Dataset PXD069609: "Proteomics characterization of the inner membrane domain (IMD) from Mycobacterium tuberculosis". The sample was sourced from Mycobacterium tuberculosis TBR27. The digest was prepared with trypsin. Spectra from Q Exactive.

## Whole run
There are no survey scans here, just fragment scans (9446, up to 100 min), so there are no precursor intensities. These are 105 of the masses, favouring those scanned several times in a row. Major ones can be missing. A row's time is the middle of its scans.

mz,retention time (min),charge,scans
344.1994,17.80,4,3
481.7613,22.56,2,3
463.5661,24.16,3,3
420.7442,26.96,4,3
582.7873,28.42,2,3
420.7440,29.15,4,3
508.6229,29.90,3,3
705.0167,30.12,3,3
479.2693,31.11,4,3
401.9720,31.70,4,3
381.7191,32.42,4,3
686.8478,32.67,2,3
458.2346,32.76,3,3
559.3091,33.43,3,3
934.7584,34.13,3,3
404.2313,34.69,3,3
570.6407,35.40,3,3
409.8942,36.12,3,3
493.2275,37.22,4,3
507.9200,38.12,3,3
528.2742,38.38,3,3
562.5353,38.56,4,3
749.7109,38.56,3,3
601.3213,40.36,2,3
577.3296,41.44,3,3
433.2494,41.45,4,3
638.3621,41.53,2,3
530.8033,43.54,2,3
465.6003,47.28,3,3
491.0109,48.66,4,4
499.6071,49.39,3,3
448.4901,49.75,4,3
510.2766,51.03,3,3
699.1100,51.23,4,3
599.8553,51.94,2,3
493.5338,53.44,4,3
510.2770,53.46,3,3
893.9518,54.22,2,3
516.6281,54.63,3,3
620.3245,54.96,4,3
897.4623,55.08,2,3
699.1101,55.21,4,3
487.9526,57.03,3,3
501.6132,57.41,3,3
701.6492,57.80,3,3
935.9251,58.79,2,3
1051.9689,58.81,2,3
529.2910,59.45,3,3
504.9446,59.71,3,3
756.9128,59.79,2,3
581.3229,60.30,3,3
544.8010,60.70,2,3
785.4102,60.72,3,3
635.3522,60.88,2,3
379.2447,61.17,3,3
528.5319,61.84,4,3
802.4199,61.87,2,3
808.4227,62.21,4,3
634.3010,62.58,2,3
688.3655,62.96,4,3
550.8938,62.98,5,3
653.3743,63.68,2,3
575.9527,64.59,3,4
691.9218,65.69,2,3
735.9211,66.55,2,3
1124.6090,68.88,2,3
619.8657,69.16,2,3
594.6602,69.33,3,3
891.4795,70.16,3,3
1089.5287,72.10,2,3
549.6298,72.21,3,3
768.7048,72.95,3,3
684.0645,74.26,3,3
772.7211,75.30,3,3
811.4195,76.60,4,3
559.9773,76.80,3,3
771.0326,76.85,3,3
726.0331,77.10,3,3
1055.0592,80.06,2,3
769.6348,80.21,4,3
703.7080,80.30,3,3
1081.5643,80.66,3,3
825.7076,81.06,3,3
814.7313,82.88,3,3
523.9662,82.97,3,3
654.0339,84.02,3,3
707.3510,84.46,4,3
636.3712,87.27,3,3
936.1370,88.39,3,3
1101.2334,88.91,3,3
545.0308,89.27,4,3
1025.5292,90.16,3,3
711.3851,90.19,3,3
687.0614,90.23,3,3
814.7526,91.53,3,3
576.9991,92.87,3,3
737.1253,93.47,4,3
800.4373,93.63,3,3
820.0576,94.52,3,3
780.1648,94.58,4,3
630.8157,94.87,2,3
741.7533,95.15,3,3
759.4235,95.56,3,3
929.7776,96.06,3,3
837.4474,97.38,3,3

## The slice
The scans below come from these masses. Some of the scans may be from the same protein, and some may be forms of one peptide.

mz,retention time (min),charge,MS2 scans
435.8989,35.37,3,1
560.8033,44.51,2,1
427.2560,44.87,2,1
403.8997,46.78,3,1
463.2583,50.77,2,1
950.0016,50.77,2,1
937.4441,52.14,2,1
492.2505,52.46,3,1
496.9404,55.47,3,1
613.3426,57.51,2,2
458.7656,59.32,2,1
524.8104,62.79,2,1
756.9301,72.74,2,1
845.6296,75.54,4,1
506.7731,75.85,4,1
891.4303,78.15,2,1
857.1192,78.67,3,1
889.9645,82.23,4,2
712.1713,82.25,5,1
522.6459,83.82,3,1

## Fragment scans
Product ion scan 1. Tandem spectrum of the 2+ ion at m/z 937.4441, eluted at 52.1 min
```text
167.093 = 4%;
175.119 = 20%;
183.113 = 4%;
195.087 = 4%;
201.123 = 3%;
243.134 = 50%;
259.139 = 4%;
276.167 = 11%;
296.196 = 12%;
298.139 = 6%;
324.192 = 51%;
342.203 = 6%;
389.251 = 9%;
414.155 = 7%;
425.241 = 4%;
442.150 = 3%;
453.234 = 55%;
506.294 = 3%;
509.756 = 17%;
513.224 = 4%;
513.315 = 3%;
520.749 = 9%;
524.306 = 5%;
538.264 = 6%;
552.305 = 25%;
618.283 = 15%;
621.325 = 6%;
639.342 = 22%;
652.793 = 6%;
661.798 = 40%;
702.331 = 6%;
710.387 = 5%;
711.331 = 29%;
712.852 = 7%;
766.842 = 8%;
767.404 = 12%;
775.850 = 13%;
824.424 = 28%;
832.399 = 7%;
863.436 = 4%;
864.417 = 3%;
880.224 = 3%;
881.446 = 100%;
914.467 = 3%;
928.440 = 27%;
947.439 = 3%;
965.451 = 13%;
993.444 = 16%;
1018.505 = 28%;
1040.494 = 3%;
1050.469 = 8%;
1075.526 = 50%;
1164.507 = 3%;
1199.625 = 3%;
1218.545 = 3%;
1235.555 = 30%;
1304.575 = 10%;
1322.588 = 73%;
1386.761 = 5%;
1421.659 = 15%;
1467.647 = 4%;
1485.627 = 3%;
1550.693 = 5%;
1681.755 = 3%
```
Proposed sequence: [Gln->pyro-Glu]-QVLEVSC[Carbamidomethyl]GHGGGASYLTR, 99%
Assigned peaks: {"y9": 881.446, "b14": 1322.588, "b4": 453.234, "b3": 324.192, "LE internal": 243.134, "y11": 1075.526, "b14^2": 661.798, "b13": 1235.555, "y14^2": 711.331, "y10": 1018.505, "y8": 824.424, "precursor-18^2": 928.440, "b5": 552.305, "b6": 639.342, "y1": 175.119, "y10^2": 509.756, "b9": 993.444, "b13^2": 618.283, "y14": 1421.659, "y15^2": 775.850, "a9": 965.451, "a3": 296.196, "y7": 767.404, "y2": 276.167, "b14-18": 1304.575, "y3": 389.251, "y15-18^2": 766.842, "b10": 1050.469, "y16^2": 832.399, "b6-18": 621.325, "b14-18^2": 652.793, "y11^2": 538.264, "y14-18^2": 702.331, "VLE internal": 342.203, "y6": 710.387, "a5": 524.306, "y15": 1550.693, "a4": 425.241, "GH internal": 195.087, "y2-17": 259.139, "b15-18": 1467.647, "y9-18": 863.436, "GH-28 internal": 167.093, "a2": 183.113, "b12": 1164.507, "SC[Carbamidomethyl]GH internal": 442.150, "b17-18": 1681.755, "b15": 1485.627, "y9-17": 864.417}

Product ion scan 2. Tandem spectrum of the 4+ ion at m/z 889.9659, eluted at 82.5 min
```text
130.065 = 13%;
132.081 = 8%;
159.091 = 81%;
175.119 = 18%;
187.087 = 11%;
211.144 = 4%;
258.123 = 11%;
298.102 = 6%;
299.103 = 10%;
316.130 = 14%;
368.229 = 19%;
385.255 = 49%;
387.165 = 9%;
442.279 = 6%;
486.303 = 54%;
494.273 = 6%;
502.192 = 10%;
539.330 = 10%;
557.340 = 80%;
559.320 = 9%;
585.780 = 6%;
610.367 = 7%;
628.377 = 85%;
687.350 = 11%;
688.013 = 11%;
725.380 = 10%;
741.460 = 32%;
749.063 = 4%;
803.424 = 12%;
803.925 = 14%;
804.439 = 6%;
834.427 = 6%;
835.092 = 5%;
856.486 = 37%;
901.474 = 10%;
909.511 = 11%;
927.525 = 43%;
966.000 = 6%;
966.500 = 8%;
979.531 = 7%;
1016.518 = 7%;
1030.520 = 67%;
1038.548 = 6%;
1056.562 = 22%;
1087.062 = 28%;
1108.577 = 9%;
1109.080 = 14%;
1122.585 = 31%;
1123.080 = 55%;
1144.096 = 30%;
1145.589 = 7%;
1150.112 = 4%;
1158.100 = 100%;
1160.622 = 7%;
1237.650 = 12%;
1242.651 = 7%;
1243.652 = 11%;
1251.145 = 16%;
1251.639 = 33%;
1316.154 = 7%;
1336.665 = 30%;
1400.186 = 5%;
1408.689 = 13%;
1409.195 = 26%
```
Proposed sequence: VLRPGGYFPYADLRPNNEIAAWEADLAATPLR, 99%
Assigned peaks: {"b21^2": 1158.100, "y6": 628.377, "Imm-W": 159.091, "y5": 557.340, "b18^2": 1030.520, "b20^2 isotope": 1123.080, "y4": 486.303, "y3": 385.255, "y9": 927.525, "y8": 856.486, "b22^2 isotope": 1251.639, "y7": 741.460, "b20^2": 1122.585, "b12": 1336.665, "b19^2": 1087.062, "b25^2 isotope": 1409.195, "y10": 1056.562, "y3-17": 368.229, "y1": 175.119, "b22^2": 1251.145, "WE internal": 316.130, "b14^2 isotope": 803.925, "b25^2": 1408.689, "b14^2": 803.424, "b18^3": 687.350, "y11 isotope": 1243.652, "y9-18": 909.511, "AW internal": 258.123, "b13^2": 725.380, "y5-18": 539.330, "WEAD internal": 502.192, "AWE internal": 387.165, "b17^2 isotope": 966.500, "y11": 1242.651, "y6-18": 610.367, "b14^2 2nd isotope": 804.439, "b9^2": 494.273, "b22^3": 834.427, "b17^2": 966.000, "y10-18": 1038.548, "b25-17^2": 1400.186, "PL internal": 211.144}

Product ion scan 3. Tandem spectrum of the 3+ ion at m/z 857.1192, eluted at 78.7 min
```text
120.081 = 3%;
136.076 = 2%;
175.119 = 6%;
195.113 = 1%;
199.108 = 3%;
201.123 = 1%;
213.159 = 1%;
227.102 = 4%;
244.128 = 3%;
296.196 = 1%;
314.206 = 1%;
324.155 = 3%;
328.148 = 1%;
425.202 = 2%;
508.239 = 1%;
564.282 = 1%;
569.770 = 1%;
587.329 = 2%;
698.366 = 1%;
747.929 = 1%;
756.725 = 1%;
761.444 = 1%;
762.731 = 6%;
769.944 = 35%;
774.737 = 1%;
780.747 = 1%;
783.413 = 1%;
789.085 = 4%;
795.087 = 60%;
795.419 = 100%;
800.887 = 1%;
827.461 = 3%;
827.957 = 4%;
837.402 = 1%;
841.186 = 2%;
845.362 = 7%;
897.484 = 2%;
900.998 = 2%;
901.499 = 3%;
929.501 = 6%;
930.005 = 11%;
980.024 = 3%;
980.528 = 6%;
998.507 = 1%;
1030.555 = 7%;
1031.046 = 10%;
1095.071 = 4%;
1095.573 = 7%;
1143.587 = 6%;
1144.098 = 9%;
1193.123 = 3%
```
Proposed sequence: SVPPETTGFDPLTVLTGGGRPMALR, 90%
Assigned peaks: {"y23^3 isotope": 795.419, "y23^3": 795.087, "y15^2": 769.944, "y18^2 isotope": 930.005, "y20^2 isotope": 1031.046, "y22^2 isotope": 1144.098, "y20^2": 1030.555, "y21^2 isotope": 1095.573, "y18^2": 929.501, "y1": 175.119, "y22^2": 1143.587, "y19^2 isotope": 980.528, "y22^3": 762.731, "y21^2": 1095.071, "y16^2 isotope": 827.957, "y19^2": 980.024, "PPE internal": 324.155, "y16^2": 827.461, "y17^2 isotope": 901.499, "Imm-F": 120.081, "PPET internal": 425.202, "y5": 587.329, "y17^2": 900.998, "y9-17": 897.484, "y10-17": 998.507, "PET internal": 328.148, "LTV internal": 314.206, "y15-17^2": 761.444, "LTV-18 internal": 296.196}

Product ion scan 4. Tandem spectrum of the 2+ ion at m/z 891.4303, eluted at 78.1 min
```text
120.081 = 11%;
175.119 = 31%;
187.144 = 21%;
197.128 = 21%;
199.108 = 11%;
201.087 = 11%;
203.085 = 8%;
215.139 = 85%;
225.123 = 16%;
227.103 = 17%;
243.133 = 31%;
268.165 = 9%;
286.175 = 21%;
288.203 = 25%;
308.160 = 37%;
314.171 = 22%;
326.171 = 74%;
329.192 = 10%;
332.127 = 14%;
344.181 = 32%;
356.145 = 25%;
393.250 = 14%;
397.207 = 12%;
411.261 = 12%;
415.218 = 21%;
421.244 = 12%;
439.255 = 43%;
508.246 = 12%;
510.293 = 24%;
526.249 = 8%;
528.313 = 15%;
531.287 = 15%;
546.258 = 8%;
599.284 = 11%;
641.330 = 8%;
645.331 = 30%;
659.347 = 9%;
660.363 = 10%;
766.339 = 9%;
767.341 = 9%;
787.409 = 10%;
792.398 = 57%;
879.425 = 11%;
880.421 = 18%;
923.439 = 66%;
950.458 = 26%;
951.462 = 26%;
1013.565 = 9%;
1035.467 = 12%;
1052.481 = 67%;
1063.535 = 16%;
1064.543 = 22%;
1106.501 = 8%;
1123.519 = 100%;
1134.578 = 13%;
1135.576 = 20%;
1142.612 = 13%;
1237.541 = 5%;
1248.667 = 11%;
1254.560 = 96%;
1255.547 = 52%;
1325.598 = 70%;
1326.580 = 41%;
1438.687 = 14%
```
Proposed sequence: EITLAMAEMFNNELR, 99%
Assigned peaks: {"y9": 1123.519, "y10": 1254.560, "a2": 215.139, "b3-18": 326.171, "y11": 1325.598, "y8": 1052.481, "y7": 923.439, "y6": 792.398, "y10 isotope": 1255.547, "b4-18": 439.255, "y11 isotope": 1326.580, "b3": 344.181, "b2": 243.133, "y1": 175.119, "y5": 645.331, "y2": 288.203, "b5-18": 510.293, "TLA internal": 286.175, "b2-18": 225.123, "y4": 531.287, "y12": 1438.687, "MAE internal": 332.127, "AE internal": 201.087, "Imm-F": 120.081, "TLA-18 internal": 268.165, "b6": 659.347, "b6-18": 641.330, "AM internal": 203.085, "y9-17": 1106.501, "y10-17": 1237.541}
Further peaks fit a co-eluting peptide: TSTNELALAIEEFGER (2+), giving y4 508.246, y6 766.339, y7 879.425, y8 950.458, y9 1063.535, y10 1134.578

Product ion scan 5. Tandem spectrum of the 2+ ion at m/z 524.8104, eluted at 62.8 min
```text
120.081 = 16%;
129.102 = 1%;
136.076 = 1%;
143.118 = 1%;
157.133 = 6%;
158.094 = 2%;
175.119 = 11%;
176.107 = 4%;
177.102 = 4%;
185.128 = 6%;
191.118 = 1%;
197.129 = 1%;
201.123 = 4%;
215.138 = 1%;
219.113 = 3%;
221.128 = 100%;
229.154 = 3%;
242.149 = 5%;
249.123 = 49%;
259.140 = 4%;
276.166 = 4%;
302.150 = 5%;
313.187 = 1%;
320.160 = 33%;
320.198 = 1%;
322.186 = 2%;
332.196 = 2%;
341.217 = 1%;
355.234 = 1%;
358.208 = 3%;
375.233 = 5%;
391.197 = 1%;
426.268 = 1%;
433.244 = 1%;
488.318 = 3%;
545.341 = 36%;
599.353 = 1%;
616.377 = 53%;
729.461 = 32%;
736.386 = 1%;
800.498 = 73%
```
Proposed sequence: TFALAGLVTR, 99%
Assigned peaks: {"a2": 221.128, "y8": 800.498, "y6": 616.377, "b2": 249.123, "y5": 545.341, "b3": 320.160, "y7": 729.461, "Imm-F": 120.081, "y1": 175.119, "AL-28 internal": 157.133, "AL internal": 185.128, "b3-18": 302.150, "LAG internal": 242.149, "y3": 375.233, "y2-17": 259.140, "y2": 276.166, "VT internal": 201.123, "y4": 488.318, "y3-17": 358.208, "FA internal": 219.113, "y1-17": 158.094, "FAL internal": 332.196, "y6-17": 599.353, "ALAG internal": 313.187, "AGLV internal": 341.217, "LAGL internal": 355.234, "b4": 433.244, "FA-28 internal": 191.118}

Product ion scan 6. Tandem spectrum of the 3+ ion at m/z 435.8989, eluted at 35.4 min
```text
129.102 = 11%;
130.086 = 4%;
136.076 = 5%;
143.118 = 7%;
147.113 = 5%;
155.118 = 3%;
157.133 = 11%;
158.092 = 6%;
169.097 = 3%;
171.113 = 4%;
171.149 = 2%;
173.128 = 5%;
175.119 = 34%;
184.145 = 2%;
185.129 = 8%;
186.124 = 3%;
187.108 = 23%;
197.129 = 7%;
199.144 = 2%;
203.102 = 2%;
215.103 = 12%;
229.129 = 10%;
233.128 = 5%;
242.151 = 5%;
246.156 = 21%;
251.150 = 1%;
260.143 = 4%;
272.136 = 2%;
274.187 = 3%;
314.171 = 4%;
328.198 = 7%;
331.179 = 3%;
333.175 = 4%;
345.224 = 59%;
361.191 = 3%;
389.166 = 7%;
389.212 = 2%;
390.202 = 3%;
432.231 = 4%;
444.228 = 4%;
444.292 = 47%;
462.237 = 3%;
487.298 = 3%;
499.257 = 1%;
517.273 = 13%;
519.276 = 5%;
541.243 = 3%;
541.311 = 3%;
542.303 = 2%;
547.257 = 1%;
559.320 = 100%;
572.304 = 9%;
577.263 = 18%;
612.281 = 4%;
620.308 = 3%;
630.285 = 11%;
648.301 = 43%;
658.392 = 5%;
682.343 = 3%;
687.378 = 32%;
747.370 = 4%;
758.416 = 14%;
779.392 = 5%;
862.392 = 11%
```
Proposed sequence: KMTTDAVDVVAR, 99%
Assigned peaks: {"y5": 559.320, "y3": 345.224, "y4": 444.292, "b6": 648.301, "y1": 175.119, "VD-28 internal": 187.108, "y2": 246.156, "b5": 577.263, "VD internal": 215.103, "b6-18": 630.285, "b8": 862.392, "y2-17": 229.129, "TTDA internal": 389.166, "y3-17": 328.198, "AV-28 internal": 143.118, "y1-17": 158.092, "y6": 658.392, "AV internal": 171.113, "b2": 260.143, "VDV internal": 314.171, "b4-18": 444.228, "b7": 747.370, "y5-18": 541.311, "b3": 361.191, "b4": 462.237, "a6": 620.308, "VV internal": 199.144, "TT internal": 203.102, "VV-28 internal": 171.149}

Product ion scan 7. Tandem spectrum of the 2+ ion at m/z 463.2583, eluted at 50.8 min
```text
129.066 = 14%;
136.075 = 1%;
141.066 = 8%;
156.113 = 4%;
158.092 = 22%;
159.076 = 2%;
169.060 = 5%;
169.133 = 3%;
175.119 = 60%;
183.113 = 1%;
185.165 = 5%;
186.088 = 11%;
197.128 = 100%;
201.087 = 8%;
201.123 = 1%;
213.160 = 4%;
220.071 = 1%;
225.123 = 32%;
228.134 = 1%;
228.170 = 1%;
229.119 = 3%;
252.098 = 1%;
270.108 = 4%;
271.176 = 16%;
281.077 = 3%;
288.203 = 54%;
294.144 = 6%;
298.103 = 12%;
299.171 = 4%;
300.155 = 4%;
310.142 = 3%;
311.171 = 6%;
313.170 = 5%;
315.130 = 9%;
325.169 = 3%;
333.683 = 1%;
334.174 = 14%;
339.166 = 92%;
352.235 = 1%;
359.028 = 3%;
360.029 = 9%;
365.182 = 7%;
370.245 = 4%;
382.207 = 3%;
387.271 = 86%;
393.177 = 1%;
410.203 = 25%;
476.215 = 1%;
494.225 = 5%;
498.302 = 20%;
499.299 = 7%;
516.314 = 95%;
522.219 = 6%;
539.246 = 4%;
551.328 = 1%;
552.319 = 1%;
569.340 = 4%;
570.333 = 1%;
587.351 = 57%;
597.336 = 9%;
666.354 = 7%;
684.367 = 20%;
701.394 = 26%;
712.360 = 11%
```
Proposed sequence: [Gln->pyro-Glu]-QINAEVLR, 99%
Assigned peaks: {"a2": 197.128, "y4": 516.314, "b3": 339.166, "y3": 387.271, "y1": 175.119, "y5": 587.351, "y2": 288.203, "b2": 225.123, "y6": 701.394, "b4": 410.203, "y1-17": 158.092, "y4-18": 498.302, "y6-17": 684.367, "y2-17": 271.176, "NA internal": 186.088, "NAE internal": 315.130, "AE internal": 201.087, "y4-18 isotope": 499.299, "b5-17": 522.219, "a3": 311.171, "VL-28 internal": 185.165, "INA internal": 299.171, "y3-17": 370.245, "b5": 539.246, "VL internal": 213.160, "AEV internal": 300.155, "y5-18": 569.340, "a4": 382.207, "EV internal": 229.119, "b4-17": 393.177, "IN internal": 228.134, "EV-28 internal": 201.123}

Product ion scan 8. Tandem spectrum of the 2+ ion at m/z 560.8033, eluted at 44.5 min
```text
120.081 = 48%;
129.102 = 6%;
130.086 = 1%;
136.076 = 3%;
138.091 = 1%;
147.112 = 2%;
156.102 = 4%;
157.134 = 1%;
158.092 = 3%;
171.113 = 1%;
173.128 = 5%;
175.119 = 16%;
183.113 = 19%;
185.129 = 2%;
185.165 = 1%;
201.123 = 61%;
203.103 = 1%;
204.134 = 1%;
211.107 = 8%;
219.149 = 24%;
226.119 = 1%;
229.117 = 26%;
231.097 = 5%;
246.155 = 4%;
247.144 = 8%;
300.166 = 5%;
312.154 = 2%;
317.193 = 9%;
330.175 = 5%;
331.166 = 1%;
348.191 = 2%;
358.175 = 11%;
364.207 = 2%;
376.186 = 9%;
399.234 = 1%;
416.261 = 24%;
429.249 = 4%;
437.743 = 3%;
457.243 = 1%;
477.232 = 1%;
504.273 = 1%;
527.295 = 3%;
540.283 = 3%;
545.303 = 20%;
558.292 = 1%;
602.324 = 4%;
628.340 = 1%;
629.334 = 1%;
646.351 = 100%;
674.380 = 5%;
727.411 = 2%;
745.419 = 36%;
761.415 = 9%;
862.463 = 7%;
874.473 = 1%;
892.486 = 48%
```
Proposed sequence: EVFVTEVAAR, 99%
Assigned peaks: {"y6": 646.351, "a2": 201.123, "y8": 892.486, "Imm-F": 120.081, "y7": 745.419, "b2": 229.117, "VF-28 internal": 219.149, "y4": 416.261, "y5": 545.303, "y1": 175.119, "b3-18": 358.175, "y3": 317.193, "b3": 376.186, "b2-18": 211.107, "VF internal": 247.144, "TE internal": 231.097, "y3-17": 300.166, "y2": 246.155, "y1-17": 158.092, "y5-18": 527.295, "y8-18^2": 437.743, "y7-18": 727.411, "a3": 348.191, "y7-18^2": 364.207, "TE-28 internal": 203.103, "b5-18": 558.292, "y4-17": 399.234, "y8-18": 874.473, "y6-18": 628.340, "VA internal": 171.113, "b4-18": 457.243, "FVTE internal": 477.232}

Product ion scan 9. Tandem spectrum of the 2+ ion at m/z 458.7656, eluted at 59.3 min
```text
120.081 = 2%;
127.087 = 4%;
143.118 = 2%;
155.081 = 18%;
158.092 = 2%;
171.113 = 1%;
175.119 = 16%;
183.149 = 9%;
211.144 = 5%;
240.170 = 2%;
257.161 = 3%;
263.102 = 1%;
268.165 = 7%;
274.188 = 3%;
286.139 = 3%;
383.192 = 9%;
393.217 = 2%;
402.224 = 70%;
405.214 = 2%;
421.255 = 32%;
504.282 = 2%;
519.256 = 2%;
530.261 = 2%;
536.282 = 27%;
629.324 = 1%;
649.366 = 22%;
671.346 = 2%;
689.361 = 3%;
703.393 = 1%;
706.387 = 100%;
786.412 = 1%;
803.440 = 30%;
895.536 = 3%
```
Proposed sequence: LPGLDFVR, 99%
Assigned peaks: {"y6": 706.387, "y7^2": 402.224, "y3": 421.255, "y7": 803.440, "y4": 536.282, "y5": 649.366, "PG internal": 155.081, "y1": 175.119, "PGLD internal": 383.192, "a2": 183.149, "b3": 268.165, "b2": 211.144, "PG-28 internal": 127.087, "y2": 274.188, "y2-17": 257.161, "GLD internal": 286.139, "y6-17": 689.361, "a3": 240.170, "y4-17": 519.256, "PGLDF internal": 530.261, "Imm-F": 120.081, "y1-17": 158.092, "GL-28 internal": 143.118, "y7-18^2": 393.217, "PGLDFV internal": 629.324, "y7-17": 786.412, "DF internal": 263.102, "GL internal": 171.113}

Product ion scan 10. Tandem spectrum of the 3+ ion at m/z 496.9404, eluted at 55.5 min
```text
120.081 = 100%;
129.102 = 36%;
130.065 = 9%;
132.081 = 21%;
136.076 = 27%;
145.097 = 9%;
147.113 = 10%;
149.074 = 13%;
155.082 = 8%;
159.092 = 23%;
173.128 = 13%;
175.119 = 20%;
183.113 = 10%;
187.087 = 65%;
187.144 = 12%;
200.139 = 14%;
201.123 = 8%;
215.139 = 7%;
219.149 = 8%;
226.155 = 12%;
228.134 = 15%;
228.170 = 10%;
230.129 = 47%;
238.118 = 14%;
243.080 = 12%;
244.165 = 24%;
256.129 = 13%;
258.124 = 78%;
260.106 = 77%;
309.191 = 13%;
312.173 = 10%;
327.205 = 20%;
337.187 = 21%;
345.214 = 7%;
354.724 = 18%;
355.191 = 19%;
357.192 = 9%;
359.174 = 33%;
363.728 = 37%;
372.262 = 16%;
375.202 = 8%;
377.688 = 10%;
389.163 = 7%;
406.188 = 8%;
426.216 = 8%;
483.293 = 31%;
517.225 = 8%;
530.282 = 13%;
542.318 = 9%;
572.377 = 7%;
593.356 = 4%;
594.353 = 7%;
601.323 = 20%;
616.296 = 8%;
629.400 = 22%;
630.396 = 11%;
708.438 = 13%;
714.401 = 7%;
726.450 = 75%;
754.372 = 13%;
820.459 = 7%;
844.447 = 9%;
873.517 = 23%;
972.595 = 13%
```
Proposed sequence: AWMQVFPGTVKPK, 99%
Assigned peaks: {"Imm-F": 120.081, "b2": 258.124, "MQ internal": 260.106, "y7": 726.450, "a2": 230.129, "y7^2": 363.728, "y1-18": 129.102, "MQV internal": 359.174, "PGTVK internal": 483.293, "y2": 244.165, "y8": 873.517, "Imm-W": 159.092, "y6": 629.400, "y7-18^2": 354.724, "y3": 372.262, "QV internal": 228.134, "PGT-18 internal": 238.118, "QV-28 internal": 200.139, "TV-28 internal": 173.128, "y7-18": 708.438, "PGT internal": 256.129, "y9": 972.595, "y2-18": 226.155, "y6 isotope": 630.396, "y1": 147.113, "TV-18 internal": 183.113, "VK internal": 228.170, "y10-17^2": 542.318, "QVF internal": 375.202, "b4": 517.225, "PG internal": 155.082, "TV internal": 201.123, "b5": 616.296, "y5": 572.377, "b3": 389.163}

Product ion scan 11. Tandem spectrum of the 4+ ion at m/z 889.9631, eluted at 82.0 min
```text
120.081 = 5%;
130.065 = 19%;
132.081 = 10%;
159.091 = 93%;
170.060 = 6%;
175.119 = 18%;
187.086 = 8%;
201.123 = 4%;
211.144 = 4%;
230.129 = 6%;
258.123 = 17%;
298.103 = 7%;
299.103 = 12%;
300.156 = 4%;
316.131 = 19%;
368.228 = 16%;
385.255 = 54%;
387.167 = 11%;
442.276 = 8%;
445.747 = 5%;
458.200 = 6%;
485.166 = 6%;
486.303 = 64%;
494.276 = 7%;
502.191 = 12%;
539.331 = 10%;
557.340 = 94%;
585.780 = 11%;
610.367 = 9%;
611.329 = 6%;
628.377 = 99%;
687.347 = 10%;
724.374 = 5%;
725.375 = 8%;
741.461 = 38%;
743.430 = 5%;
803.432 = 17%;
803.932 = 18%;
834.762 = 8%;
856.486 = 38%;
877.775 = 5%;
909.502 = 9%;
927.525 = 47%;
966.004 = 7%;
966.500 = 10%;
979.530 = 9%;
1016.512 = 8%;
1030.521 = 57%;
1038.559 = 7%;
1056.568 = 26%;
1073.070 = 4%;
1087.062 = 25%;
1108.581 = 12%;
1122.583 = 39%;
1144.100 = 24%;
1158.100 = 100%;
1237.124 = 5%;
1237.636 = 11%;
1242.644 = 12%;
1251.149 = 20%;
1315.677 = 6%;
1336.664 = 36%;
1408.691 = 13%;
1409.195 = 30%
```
Same precursor as scan 2. The peaks in common include scan 2's y4, y5, y6, y7, y8, y9, y10 and y11.
Proposed sequence: VLRPGGYFPYADLRPNNEIAAWEADLAATPLR, 99%
Assigned peaks: {"b21^2": 1158.100, "y6": 628.377, "y5": 557.340, "Imm-W": 159.091, "y4": 486.303, "b18^2": 1030.521, "y3": 385.255, "y9": 927.525, "b20^2": 1122.583, "y8": 856.486, "y7": 741.461, "b12": 1336.664, "b25^2 isotope": 1409.195, "y10": 1056.568, "b19^2": 1087.062, "b22^2": 1251.149, "WE internal": 316.131, "b14^2 isotope": 803.932, "y1": 175.119, "AW internal": 258.123, "b14^2": 803.432, "y3-17": 368.228, "b25^2": 1408.691, "y11": 1242.644, "WEAD internal": 502.191, "AWE internal": 387.167, "y5-18": 539.331, "b18^3": 687.347, "b17^2 isotope": 966.500, "y6-18": 610.367, "b13^2": 725.375, "b9^2": 494.276, "b17^2": 966.004, "y10-18": 1038.559, "AAWE internal": 458.200, "AW-28 internal": 230.129, "b11^2": 611.329, "b8^2": 445.747, "Imm-F": 120.081, "PL internal": 211.144, "ADL internal": 300.156}

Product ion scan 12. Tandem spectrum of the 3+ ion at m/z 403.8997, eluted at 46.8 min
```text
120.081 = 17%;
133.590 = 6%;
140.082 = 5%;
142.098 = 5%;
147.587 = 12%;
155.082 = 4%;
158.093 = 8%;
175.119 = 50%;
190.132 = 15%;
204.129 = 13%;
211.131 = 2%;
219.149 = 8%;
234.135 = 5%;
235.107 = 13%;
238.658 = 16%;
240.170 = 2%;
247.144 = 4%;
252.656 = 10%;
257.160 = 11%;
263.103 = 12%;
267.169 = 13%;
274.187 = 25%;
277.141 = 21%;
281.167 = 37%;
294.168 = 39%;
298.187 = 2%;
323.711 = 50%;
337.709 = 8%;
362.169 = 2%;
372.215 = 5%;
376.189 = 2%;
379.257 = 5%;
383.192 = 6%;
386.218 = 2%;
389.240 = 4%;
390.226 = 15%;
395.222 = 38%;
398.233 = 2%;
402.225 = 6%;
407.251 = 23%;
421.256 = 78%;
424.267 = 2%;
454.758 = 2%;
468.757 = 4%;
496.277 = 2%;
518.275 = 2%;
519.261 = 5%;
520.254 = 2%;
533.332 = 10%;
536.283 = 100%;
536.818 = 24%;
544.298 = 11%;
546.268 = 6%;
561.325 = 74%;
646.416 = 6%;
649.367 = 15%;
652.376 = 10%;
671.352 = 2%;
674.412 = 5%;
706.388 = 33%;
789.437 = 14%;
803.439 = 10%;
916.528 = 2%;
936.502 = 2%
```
Relative to scan 9, the neutral mass is about 293.16 Da heavier. The peaks in common include scan 9's y1, y2, y3, y4, y5, y6, y7 and y7^2. Moved by the same mass: scan 9's b3 to 561.325 (b5 here).
Proposed sequence: HRLPGLDFVR, 99%
Assigned peaks: {"y4": 536.283, "y3": 421.256, "b5": 561.325, "y1": 175.119, "b2": 294.168, "b7^2": 395.222, "b5^2": 281.167, "y6": 706.388, "y2": 274.187, "y9^2": 536.818, "b3": 407.251, "b2-17": 277.141, "Imm-F": 120.081, "b3-17": 390.226, "y5": 649.367, "b7": 789.437, "DF-28 internal": 235.107, "b3^2": 204.129, "DF internal": 263.103, "b2^2": 147.587, "b5-17": 544.298, "y2-17": 257.160, "a5": 533.332, "y7": 803.439, "b4^2": 252.656, "b6^2": 337.709, "FV-28 internal": 219.149, "y1-17": 158.093, "a6": 646.416, "y7^2": 402.225, "PGLD internal": 383.192, "b6": 674.412, "y4-17": 519.261, "a3": 379.257, "b8^2": 468.757, "b3-18": 389.240, "PG internal": 155.082, "FV internal": 247.144, "y8": 916.528, "b7-18^2": 386.218, "y4-18": 518.275, "b8": 936.502, "RLPG internal": 424.267, "LDF internal": 376.189, "DFV internal": 362.169, "y3^2": 211.131}

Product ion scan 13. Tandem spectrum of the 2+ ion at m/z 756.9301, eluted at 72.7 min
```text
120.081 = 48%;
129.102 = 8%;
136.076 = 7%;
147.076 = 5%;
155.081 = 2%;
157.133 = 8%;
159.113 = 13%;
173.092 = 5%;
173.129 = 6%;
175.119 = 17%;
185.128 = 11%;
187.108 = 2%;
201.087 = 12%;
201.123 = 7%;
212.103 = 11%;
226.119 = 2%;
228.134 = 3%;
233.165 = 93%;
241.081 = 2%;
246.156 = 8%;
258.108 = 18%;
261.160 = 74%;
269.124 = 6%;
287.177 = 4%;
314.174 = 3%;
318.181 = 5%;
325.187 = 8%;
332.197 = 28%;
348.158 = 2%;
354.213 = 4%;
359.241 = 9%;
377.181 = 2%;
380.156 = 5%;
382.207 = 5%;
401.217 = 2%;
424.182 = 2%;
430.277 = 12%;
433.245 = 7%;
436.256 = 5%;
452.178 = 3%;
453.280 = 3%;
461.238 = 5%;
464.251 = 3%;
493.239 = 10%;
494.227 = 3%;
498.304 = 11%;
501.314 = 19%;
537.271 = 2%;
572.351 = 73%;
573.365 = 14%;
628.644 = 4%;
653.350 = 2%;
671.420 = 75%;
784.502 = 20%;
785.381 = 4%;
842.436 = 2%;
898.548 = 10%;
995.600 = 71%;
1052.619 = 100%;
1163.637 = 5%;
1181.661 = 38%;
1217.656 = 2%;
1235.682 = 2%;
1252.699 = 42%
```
Proposed sequence: FLAEGPNLVAAALAR, 99%
Assigned peaks: {"y11": 1052.619, "a2": 233.165, "y7": 671.420, "b2": 261.160, "y6": 572.351, "y10": 995.600, "Imm-F": 120.081, "y13": 1252.699, "y12": 1181.661, "b3": 332.197, "y8": 784.502, "y5": 501.314, "AEG internal": 258.108, "y1": 175.119, "y6 isotope": 573.365, "AE internal": 201.087, "y4": 430.277, "PN internal": 212.103, "y10^2": 498.304, "LA internal": 185.128, "y9": 898.548, "y3": 359.241, "y2": 246.156, "PNL internal": 325.187, "LA-28 internal": 157.133, "a4": 433.245, "GPN internal": 269.124, "GPNL internal": 382.207, "b4": 461.238, "AE-28 internal": 173.092, "LAE internal": 314.174, "NL internal": 228.134, "GP internal": 155.081, "y13-17": 1235.682, "b8": 842.436}

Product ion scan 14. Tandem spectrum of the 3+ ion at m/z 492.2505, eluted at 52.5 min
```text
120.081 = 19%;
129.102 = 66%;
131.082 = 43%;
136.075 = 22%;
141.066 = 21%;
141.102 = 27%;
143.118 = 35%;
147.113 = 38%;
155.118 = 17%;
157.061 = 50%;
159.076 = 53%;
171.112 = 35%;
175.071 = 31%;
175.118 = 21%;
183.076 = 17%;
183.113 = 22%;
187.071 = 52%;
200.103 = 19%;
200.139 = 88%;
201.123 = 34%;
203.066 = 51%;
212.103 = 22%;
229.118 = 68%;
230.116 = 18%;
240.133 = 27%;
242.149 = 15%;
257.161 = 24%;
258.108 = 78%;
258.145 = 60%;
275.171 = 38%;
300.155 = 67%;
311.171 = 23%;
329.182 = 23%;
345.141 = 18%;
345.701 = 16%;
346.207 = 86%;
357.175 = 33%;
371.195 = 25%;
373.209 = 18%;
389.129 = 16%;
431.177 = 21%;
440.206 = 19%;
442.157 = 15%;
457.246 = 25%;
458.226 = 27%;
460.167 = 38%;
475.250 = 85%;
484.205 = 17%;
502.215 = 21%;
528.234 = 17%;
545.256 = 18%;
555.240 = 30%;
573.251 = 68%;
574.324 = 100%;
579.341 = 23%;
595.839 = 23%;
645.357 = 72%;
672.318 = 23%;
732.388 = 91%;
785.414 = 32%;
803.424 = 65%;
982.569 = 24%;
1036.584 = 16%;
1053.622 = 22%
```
Proposed sequence: SDIDAAVASAVEAQK, 99%
Assigned peaks: {"y5": 574.324, "y7": 732.388, "y3": 346.207, "y4": 475.250, "DAA internal": 258.108, "y6": 645.357, "DI internal": 229.118, "b6": 573.251, "IDA internal": 300.155, "y1-18": 129.102, "y8": 803.424, "y2-17": 258.145, "AS internal": 159.076, "DA internal": 187.071, "b2": 203.066, "AS-28 internal": 131.082, "y2": 275.171, "y1": 147.113, "AV-28 internal": 143.118, "AV internal": 171.112, "DI-28 internal": 201.123, "DAAV internal": 357.175, "y8-18": 785.414, "a2": 175.071, "b6-18": 555.240, "y4-17": 458.226, "y4-18": 457.246, "IDAA internal": 371.195, "y2-18": 257.161, "y3-17": 329.182, "b7": 672.318, "ASA-18 internal": 212.103, "b5": 502.215, "AS-18 internal": 141.066, "b4": 431.177, "AQ internal": 200.103, "ASA internal": 230.116, "a6": 545.256, "b5-18": 484.205, "AAV internal": 242.149}

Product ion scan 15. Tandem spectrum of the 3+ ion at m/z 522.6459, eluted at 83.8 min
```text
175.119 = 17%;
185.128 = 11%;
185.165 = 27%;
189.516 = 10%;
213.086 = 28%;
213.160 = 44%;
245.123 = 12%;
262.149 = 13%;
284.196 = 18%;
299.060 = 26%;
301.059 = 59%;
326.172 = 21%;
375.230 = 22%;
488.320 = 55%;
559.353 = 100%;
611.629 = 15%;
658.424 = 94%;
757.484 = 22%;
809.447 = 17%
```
Proposed sequence: VLAAPDLEVVALLSR, 99%
Assigned peaks: {"y5": 559.353, "y6": 658.424, "y4": 488.320, "b2": 213.160, "PD internal": 213.086, "a2": 185.165, "y7": 757.484, "y3": 375.230, "PDL internal": 326.172, "b3": 284.196, "b8": 809.447, "y1": 175.119, "y2": 262.149, "y2-17": 245.123, "LA internal": 185.128}

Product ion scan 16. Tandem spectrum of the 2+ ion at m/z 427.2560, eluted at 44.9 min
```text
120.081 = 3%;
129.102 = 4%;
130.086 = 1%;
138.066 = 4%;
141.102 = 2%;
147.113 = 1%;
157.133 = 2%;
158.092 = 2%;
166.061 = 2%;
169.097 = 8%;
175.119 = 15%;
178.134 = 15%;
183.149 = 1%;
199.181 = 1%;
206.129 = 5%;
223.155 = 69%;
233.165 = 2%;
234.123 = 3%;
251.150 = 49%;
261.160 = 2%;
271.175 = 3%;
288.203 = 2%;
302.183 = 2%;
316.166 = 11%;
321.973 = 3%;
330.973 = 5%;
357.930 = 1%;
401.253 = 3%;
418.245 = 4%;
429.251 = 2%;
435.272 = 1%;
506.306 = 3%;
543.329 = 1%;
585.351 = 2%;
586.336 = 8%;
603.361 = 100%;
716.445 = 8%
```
Proposed sequence: HLPAFLR, 99%
Assigned peaks: {"y5": 603.361, "a2": 223.155, "b2": 251.150, "y1": 175.119, "PAF internal": 316.166, "y5-17": 586.336, "y6": 716.445, "PA internal": 169.097, "Imm-F": 120.081, "y4": 506.306, "y2-17": 271.175, "y5^2": 302.183, "LPAF internal": 429.251, "FL-28 internal": 233.165, "PA-28 internal": 141.102, "y1-17": 158.092, "FL internal": 261.160, "y2": 288.203, "y3": 435.272}

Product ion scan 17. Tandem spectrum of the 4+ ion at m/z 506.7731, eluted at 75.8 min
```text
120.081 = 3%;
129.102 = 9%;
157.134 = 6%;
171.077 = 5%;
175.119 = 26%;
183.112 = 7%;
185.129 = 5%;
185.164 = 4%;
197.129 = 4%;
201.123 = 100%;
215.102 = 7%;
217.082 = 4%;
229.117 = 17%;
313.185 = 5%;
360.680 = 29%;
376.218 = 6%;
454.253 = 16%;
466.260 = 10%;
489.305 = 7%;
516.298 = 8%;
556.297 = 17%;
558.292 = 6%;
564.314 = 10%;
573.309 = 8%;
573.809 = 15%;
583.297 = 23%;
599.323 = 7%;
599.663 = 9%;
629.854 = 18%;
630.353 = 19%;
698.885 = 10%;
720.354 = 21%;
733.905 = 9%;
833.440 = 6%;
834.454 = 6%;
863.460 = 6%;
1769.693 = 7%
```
Proposed sequence: DLTDLAHIAQLLHEAAHR, 99%
Assigned peaks: {"a2": 201.123, "y6^2": 360.680, "y1": 175.119, "y5": 583.297, "y6": 720.354, "y11^2 isotope": 630.353, "y11^2": 629.854, "b2": 229.117, "y4": 454.253, "y10-18^2": 564.314, "y16^3 isotope": 599.663, "y13^2": 733.905, "y10^2": 573.309, "y16^3": 599.323, "y7": 833.440, "y7 isotope": 834.454, "LA-28 internal": 157.134, "LA internal": 185.129, "IAQ internal": 313.185, "TD internal": 217.082}

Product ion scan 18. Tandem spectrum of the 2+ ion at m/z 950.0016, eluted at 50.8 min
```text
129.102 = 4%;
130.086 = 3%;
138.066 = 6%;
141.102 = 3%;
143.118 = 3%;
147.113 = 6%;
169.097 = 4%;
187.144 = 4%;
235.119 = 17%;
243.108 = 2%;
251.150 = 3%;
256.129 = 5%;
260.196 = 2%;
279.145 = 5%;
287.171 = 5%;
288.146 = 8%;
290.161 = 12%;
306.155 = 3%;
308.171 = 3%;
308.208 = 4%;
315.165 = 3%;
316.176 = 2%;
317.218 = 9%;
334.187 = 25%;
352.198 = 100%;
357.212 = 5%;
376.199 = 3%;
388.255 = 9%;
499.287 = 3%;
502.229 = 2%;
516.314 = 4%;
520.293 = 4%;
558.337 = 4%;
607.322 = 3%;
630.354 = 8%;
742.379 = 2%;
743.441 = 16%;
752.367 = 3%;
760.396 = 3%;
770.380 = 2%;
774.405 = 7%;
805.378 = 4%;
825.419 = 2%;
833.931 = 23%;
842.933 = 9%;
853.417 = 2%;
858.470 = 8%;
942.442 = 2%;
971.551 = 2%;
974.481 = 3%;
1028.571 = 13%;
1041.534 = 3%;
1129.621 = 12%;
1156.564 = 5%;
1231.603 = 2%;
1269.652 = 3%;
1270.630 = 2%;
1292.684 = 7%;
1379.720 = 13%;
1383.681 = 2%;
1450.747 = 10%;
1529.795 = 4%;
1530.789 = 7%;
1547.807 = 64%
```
Proposed sequence: TLHPASYTGLDLNQAGIK, 99%
Assigned peaks: {"b3": 352.198, "y15": 1547.807, "b3-18": 334.187, "y16-18^2": 833.931, "HP internal": 235.119, "y7": 743.441, "y13": 1379.720, "y10": 1028.571, "y11": 1129.621, "y14": 1450.747, "y16^2": 842.933, "y3": 317.218, "y4": 388.255, "y6": 630.354, "y8": 858.470, "y15-17": 1530.789, "y15^2": 774.405, "y12": 1292.684, "y1": 147.113, "b11": 1156.564, "PAS internal": 256.129, "y15-18": 1529.795, "b5": 520.293, "y1-18": 129.102, "y5": 516.314, "PA internal": 169.097, "a2": 187.144, "y5-17": 499.287, "b6": 607.322, "y1-17": 130.086, "LH internal": 251.150, "PA-28 internal": 141.102, "b7-18": 752.367, "b12": 1269.652, "b10": 1041.534, "HPA internal": 306.155, "y9": 971.551, "b8-18": 853.417, "y2": 260.196, "b13": 1383.681, "a7": 742.379, "b7": 770.380, "NQ internal": 243.108}

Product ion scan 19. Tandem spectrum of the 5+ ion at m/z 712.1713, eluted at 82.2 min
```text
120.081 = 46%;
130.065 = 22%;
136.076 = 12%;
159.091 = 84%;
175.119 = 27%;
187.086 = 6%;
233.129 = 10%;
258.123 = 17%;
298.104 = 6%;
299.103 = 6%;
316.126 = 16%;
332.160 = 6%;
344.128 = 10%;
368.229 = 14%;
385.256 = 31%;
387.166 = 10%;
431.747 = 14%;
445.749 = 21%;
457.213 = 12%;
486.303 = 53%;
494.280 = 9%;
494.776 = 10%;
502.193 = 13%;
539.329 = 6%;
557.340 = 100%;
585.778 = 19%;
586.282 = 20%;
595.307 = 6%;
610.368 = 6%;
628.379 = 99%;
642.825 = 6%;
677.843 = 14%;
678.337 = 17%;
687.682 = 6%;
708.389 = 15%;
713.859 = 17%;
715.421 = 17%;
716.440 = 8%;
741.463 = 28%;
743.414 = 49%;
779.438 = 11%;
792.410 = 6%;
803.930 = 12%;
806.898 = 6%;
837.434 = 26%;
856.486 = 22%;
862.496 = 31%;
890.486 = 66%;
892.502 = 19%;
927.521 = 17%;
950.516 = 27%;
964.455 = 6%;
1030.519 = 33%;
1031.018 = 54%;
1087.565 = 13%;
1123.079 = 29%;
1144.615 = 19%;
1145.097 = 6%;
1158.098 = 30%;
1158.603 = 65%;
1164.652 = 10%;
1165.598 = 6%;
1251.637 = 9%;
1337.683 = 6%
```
The same neutral mass as scan 11, in a different charge state and at about the same time. The peaks in common include that scan's y1, y3, y4, y5, y6, y7, y8 and y9.
Proposed sequence: VLRPGGYFPYADLRPNNEIAAWEADLAATPLR, 90%
Assigned peaks: {"y5": 557.340, "y6": 628.379, "Imm-W": 159.091, "b8": 890.486, "b21^2 isotope": 1158.603, "b18^2 isotope": 1031.018, "y4": 486.303, "b7": 743.414, "Imm-F": 120.081, "b18^2": 1030.519, "a8": 862.496, "y3": 385.256, "b21^2": 1158.098, "y7": 741.463, "y1": 175.119, "y8": 856.486, "b8^2": 445.749, "y9": 927.521, "a7": 715.421, "AW internal": 258.123, "WE internal": 316.126, "y3-17": 368.229, "WEAD internal": 502.193, "Imm-Y": 136.076, "b9^2 isotope": 494.776, "AWE internal": 387.166, "b9^2": 494.280, "PYA internal": 332.160, "y5-18": 539.329, "y6-18": 610.368}
Further peaks fit a co-eluting peptide: EMTLLELSDFVK (2+), giving y5 595.307, y6 708.389, y7 837.434, y8 950.516, y10 1164.652

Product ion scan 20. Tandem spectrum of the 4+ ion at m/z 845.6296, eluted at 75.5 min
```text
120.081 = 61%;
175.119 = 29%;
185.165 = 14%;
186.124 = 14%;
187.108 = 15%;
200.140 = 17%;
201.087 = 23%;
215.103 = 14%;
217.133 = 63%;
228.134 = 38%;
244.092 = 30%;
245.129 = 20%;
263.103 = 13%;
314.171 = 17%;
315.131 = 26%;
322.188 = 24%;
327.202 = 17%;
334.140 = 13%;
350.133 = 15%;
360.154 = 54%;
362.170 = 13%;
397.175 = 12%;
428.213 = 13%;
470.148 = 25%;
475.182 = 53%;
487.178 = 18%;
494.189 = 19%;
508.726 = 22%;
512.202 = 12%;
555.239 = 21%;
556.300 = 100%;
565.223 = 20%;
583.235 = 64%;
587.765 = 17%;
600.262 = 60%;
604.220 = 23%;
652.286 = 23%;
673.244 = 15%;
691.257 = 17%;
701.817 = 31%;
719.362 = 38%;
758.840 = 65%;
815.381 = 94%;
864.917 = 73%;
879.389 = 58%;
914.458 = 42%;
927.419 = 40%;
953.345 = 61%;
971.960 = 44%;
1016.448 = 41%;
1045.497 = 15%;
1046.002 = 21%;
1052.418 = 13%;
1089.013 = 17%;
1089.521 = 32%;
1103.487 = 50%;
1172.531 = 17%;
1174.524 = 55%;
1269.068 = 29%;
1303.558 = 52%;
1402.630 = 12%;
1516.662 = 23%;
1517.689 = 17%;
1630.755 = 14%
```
Proposed sequence: GDAENLPFDDESFDVVLNVEASHC[Carbamidomethyl]YPHFR, 99%
Assigned peaks: {"y4": 556.300, "y13^2": 815.381, "y14^2": 864.917, "y12^2": 758.840, "b6-17": 583.235, "PF-28 internal": 217.133, "Imm-F": 120.081, "b6": 600.262, "y6": 879.389, "y9": 1174.524, "PFD internal": 360.154, "PFDD internal": 475.182, "y10": 1303.558, "y8": 1103.487, "y16^2": 971.960, "y15^2": 914.458, "y7": 1016.448, "y23^3": 927.419, "NL internal": 228.134, "y5": 719.362, "y18^2 isotope": 1089.521, "y11^2": 701.817, "b3": 244.092, "y1": 175.119, "AEN internal": 315.131, "b5-17": 470.148, "y2": 322.188, "y12": 1516.662, "PFDDE internal": 604.220, "y10^2": 652.286, "AE internal": 201.087, "y7^2": 508.726, "y17^2 isotope": 1046.002, "PF internal": 245.129, "b5": 487.178, "VLN internal": 327.202, "PFDDES internal": 691.257, "y9^2": 587.765, "NL-28 internal": 200.140, "DVV internal": 314.171, "y12 isotope": 1517.689, "y18^2": 1089.013, "SFD internal": 350.133, "y17^2": 1045.497, "DV-28 internal": 187.108, "DV internal": 215.103, "FDV internal": 362.170, "FD internal": 263.103, "AENL internal": 428.213, "y11": 1402.630}

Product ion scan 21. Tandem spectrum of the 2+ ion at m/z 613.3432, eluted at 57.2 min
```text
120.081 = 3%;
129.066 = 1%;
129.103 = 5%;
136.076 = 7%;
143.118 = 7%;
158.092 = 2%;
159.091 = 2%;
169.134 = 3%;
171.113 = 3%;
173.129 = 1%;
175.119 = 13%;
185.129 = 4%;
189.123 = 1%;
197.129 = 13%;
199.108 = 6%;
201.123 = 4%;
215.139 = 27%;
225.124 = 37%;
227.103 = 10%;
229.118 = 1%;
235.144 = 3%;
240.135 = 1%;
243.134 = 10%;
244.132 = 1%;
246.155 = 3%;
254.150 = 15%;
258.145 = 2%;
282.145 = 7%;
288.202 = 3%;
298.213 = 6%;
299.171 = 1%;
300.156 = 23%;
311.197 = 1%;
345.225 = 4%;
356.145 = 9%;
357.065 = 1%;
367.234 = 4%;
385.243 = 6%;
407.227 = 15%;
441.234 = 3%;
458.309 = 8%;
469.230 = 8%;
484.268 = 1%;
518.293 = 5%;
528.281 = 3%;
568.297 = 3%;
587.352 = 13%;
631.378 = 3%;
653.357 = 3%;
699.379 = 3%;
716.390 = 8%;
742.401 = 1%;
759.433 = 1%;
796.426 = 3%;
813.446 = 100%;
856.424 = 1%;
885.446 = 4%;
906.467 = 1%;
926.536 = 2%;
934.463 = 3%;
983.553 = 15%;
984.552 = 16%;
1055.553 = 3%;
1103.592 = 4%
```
Proposed sequence: ELGLPEEIVAR, 99%
Assigned peaks: {"y7": 813.446, "b2-18": 225.124, "a2": 215.139, "b3": 300.156, "y9 isotope": 984.552, "y7^2": 407.227, "y9": 983.553, "y5": 587.352, "y1": 175.119, "PE internal": 227.103, "b2": 243.134, "PEE internal": 356.145, "y6": 716.390, "LPEE internal": 469.230, "y4": 458.309, "b3-18": 282.145, "LG-28 internal": 143.118, "PE-28 internal": 199.108, "y3": 345.225, "y7-17": 796.426, "y2": 246.155, "PEEIV internal": 568.297, "LG internal": 171.113, "y1-17": 158.092, "y8": 926.536, "b2 isotope": 244.132}

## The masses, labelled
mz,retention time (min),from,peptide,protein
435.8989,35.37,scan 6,KMTTDAVDVVAR,sppA
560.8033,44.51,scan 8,EVFVTEVAAR,tsnR
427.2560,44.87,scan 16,HLPAFLR,Rv2952
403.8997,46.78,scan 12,HRLPGLDFVR,Rv2952
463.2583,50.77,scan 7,[Gln->pyro-Glu]-QINAEVLR,Rv2952
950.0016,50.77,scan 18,TLHPASYTGLDLNQAGIK,Rv2952
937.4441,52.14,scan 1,[Gln->pyro-Glu]-QVLEVSC[Carbamidomethyl]GHGGGASYLTR,Rv2952
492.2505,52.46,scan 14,SDIDAAVASAVEAQK,mmsA
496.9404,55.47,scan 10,AWMQVFPGTVKPK,Rv3193c
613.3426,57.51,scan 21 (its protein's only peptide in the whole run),ELGLPEEIVAR,guaA (rests on one peptide)
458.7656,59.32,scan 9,LPGLDFVR,Rv2952
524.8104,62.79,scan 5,TFALAGLVTR,recB
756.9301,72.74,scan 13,FLAEGPNLVAAALAR,tsnR
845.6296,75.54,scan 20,GDAENLPFDDESFDVVLNVEASHC[Carbamidomethyl]YPHFR,Rv2952
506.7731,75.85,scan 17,DLTDLAHIAQLLHEAAHR,recB
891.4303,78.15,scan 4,EITLAMAEMFNNELR,fabR
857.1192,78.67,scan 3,SVPPETTGFDPLTVLTGGGRPMALR,sppA
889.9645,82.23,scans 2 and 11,VLRPGGYFPYADLRPNNEIAAWEADLAATPLR,Rv2952
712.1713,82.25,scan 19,VLRPGGYFPYADLRPNNEIAAWEADLAATPLR,Rv2952
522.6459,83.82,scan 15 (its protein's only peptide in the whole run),VLAAPDLEVVALLSR,espG5 (rests on one peptide)

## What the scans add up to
- Scans 1, 2, 7, 9, 11, 12, 16, 18, 19 and 20: 8 peptides of Phthiotriol/phenolphthiotriol dimycocerosates methyltransferase (Rv2952, P9WIN3). These scans cover residues 83-118, 124-162, 171-202, 208-215 and 231-237 of its 270 residues.
- Scans 3 and 6: 2 peptides of Protease 4 (sppA, A0AA44LKH5). These scans cover residues 64-88 and 509-520 of its 623 residues.
- Scans 5 and 17: 2 peptides of RecBCD enzyme subunit RecB (recB, P9WMQ3). These scans cover residues 28-37 and 550-567 of its 1094 residues.
- Scans 8 and 13: 2 peptides of 23S rRNA methyltransferase (tsnR, A0A655JG41). These scans cover residues 27-41 and 46-55 of its 265 residues.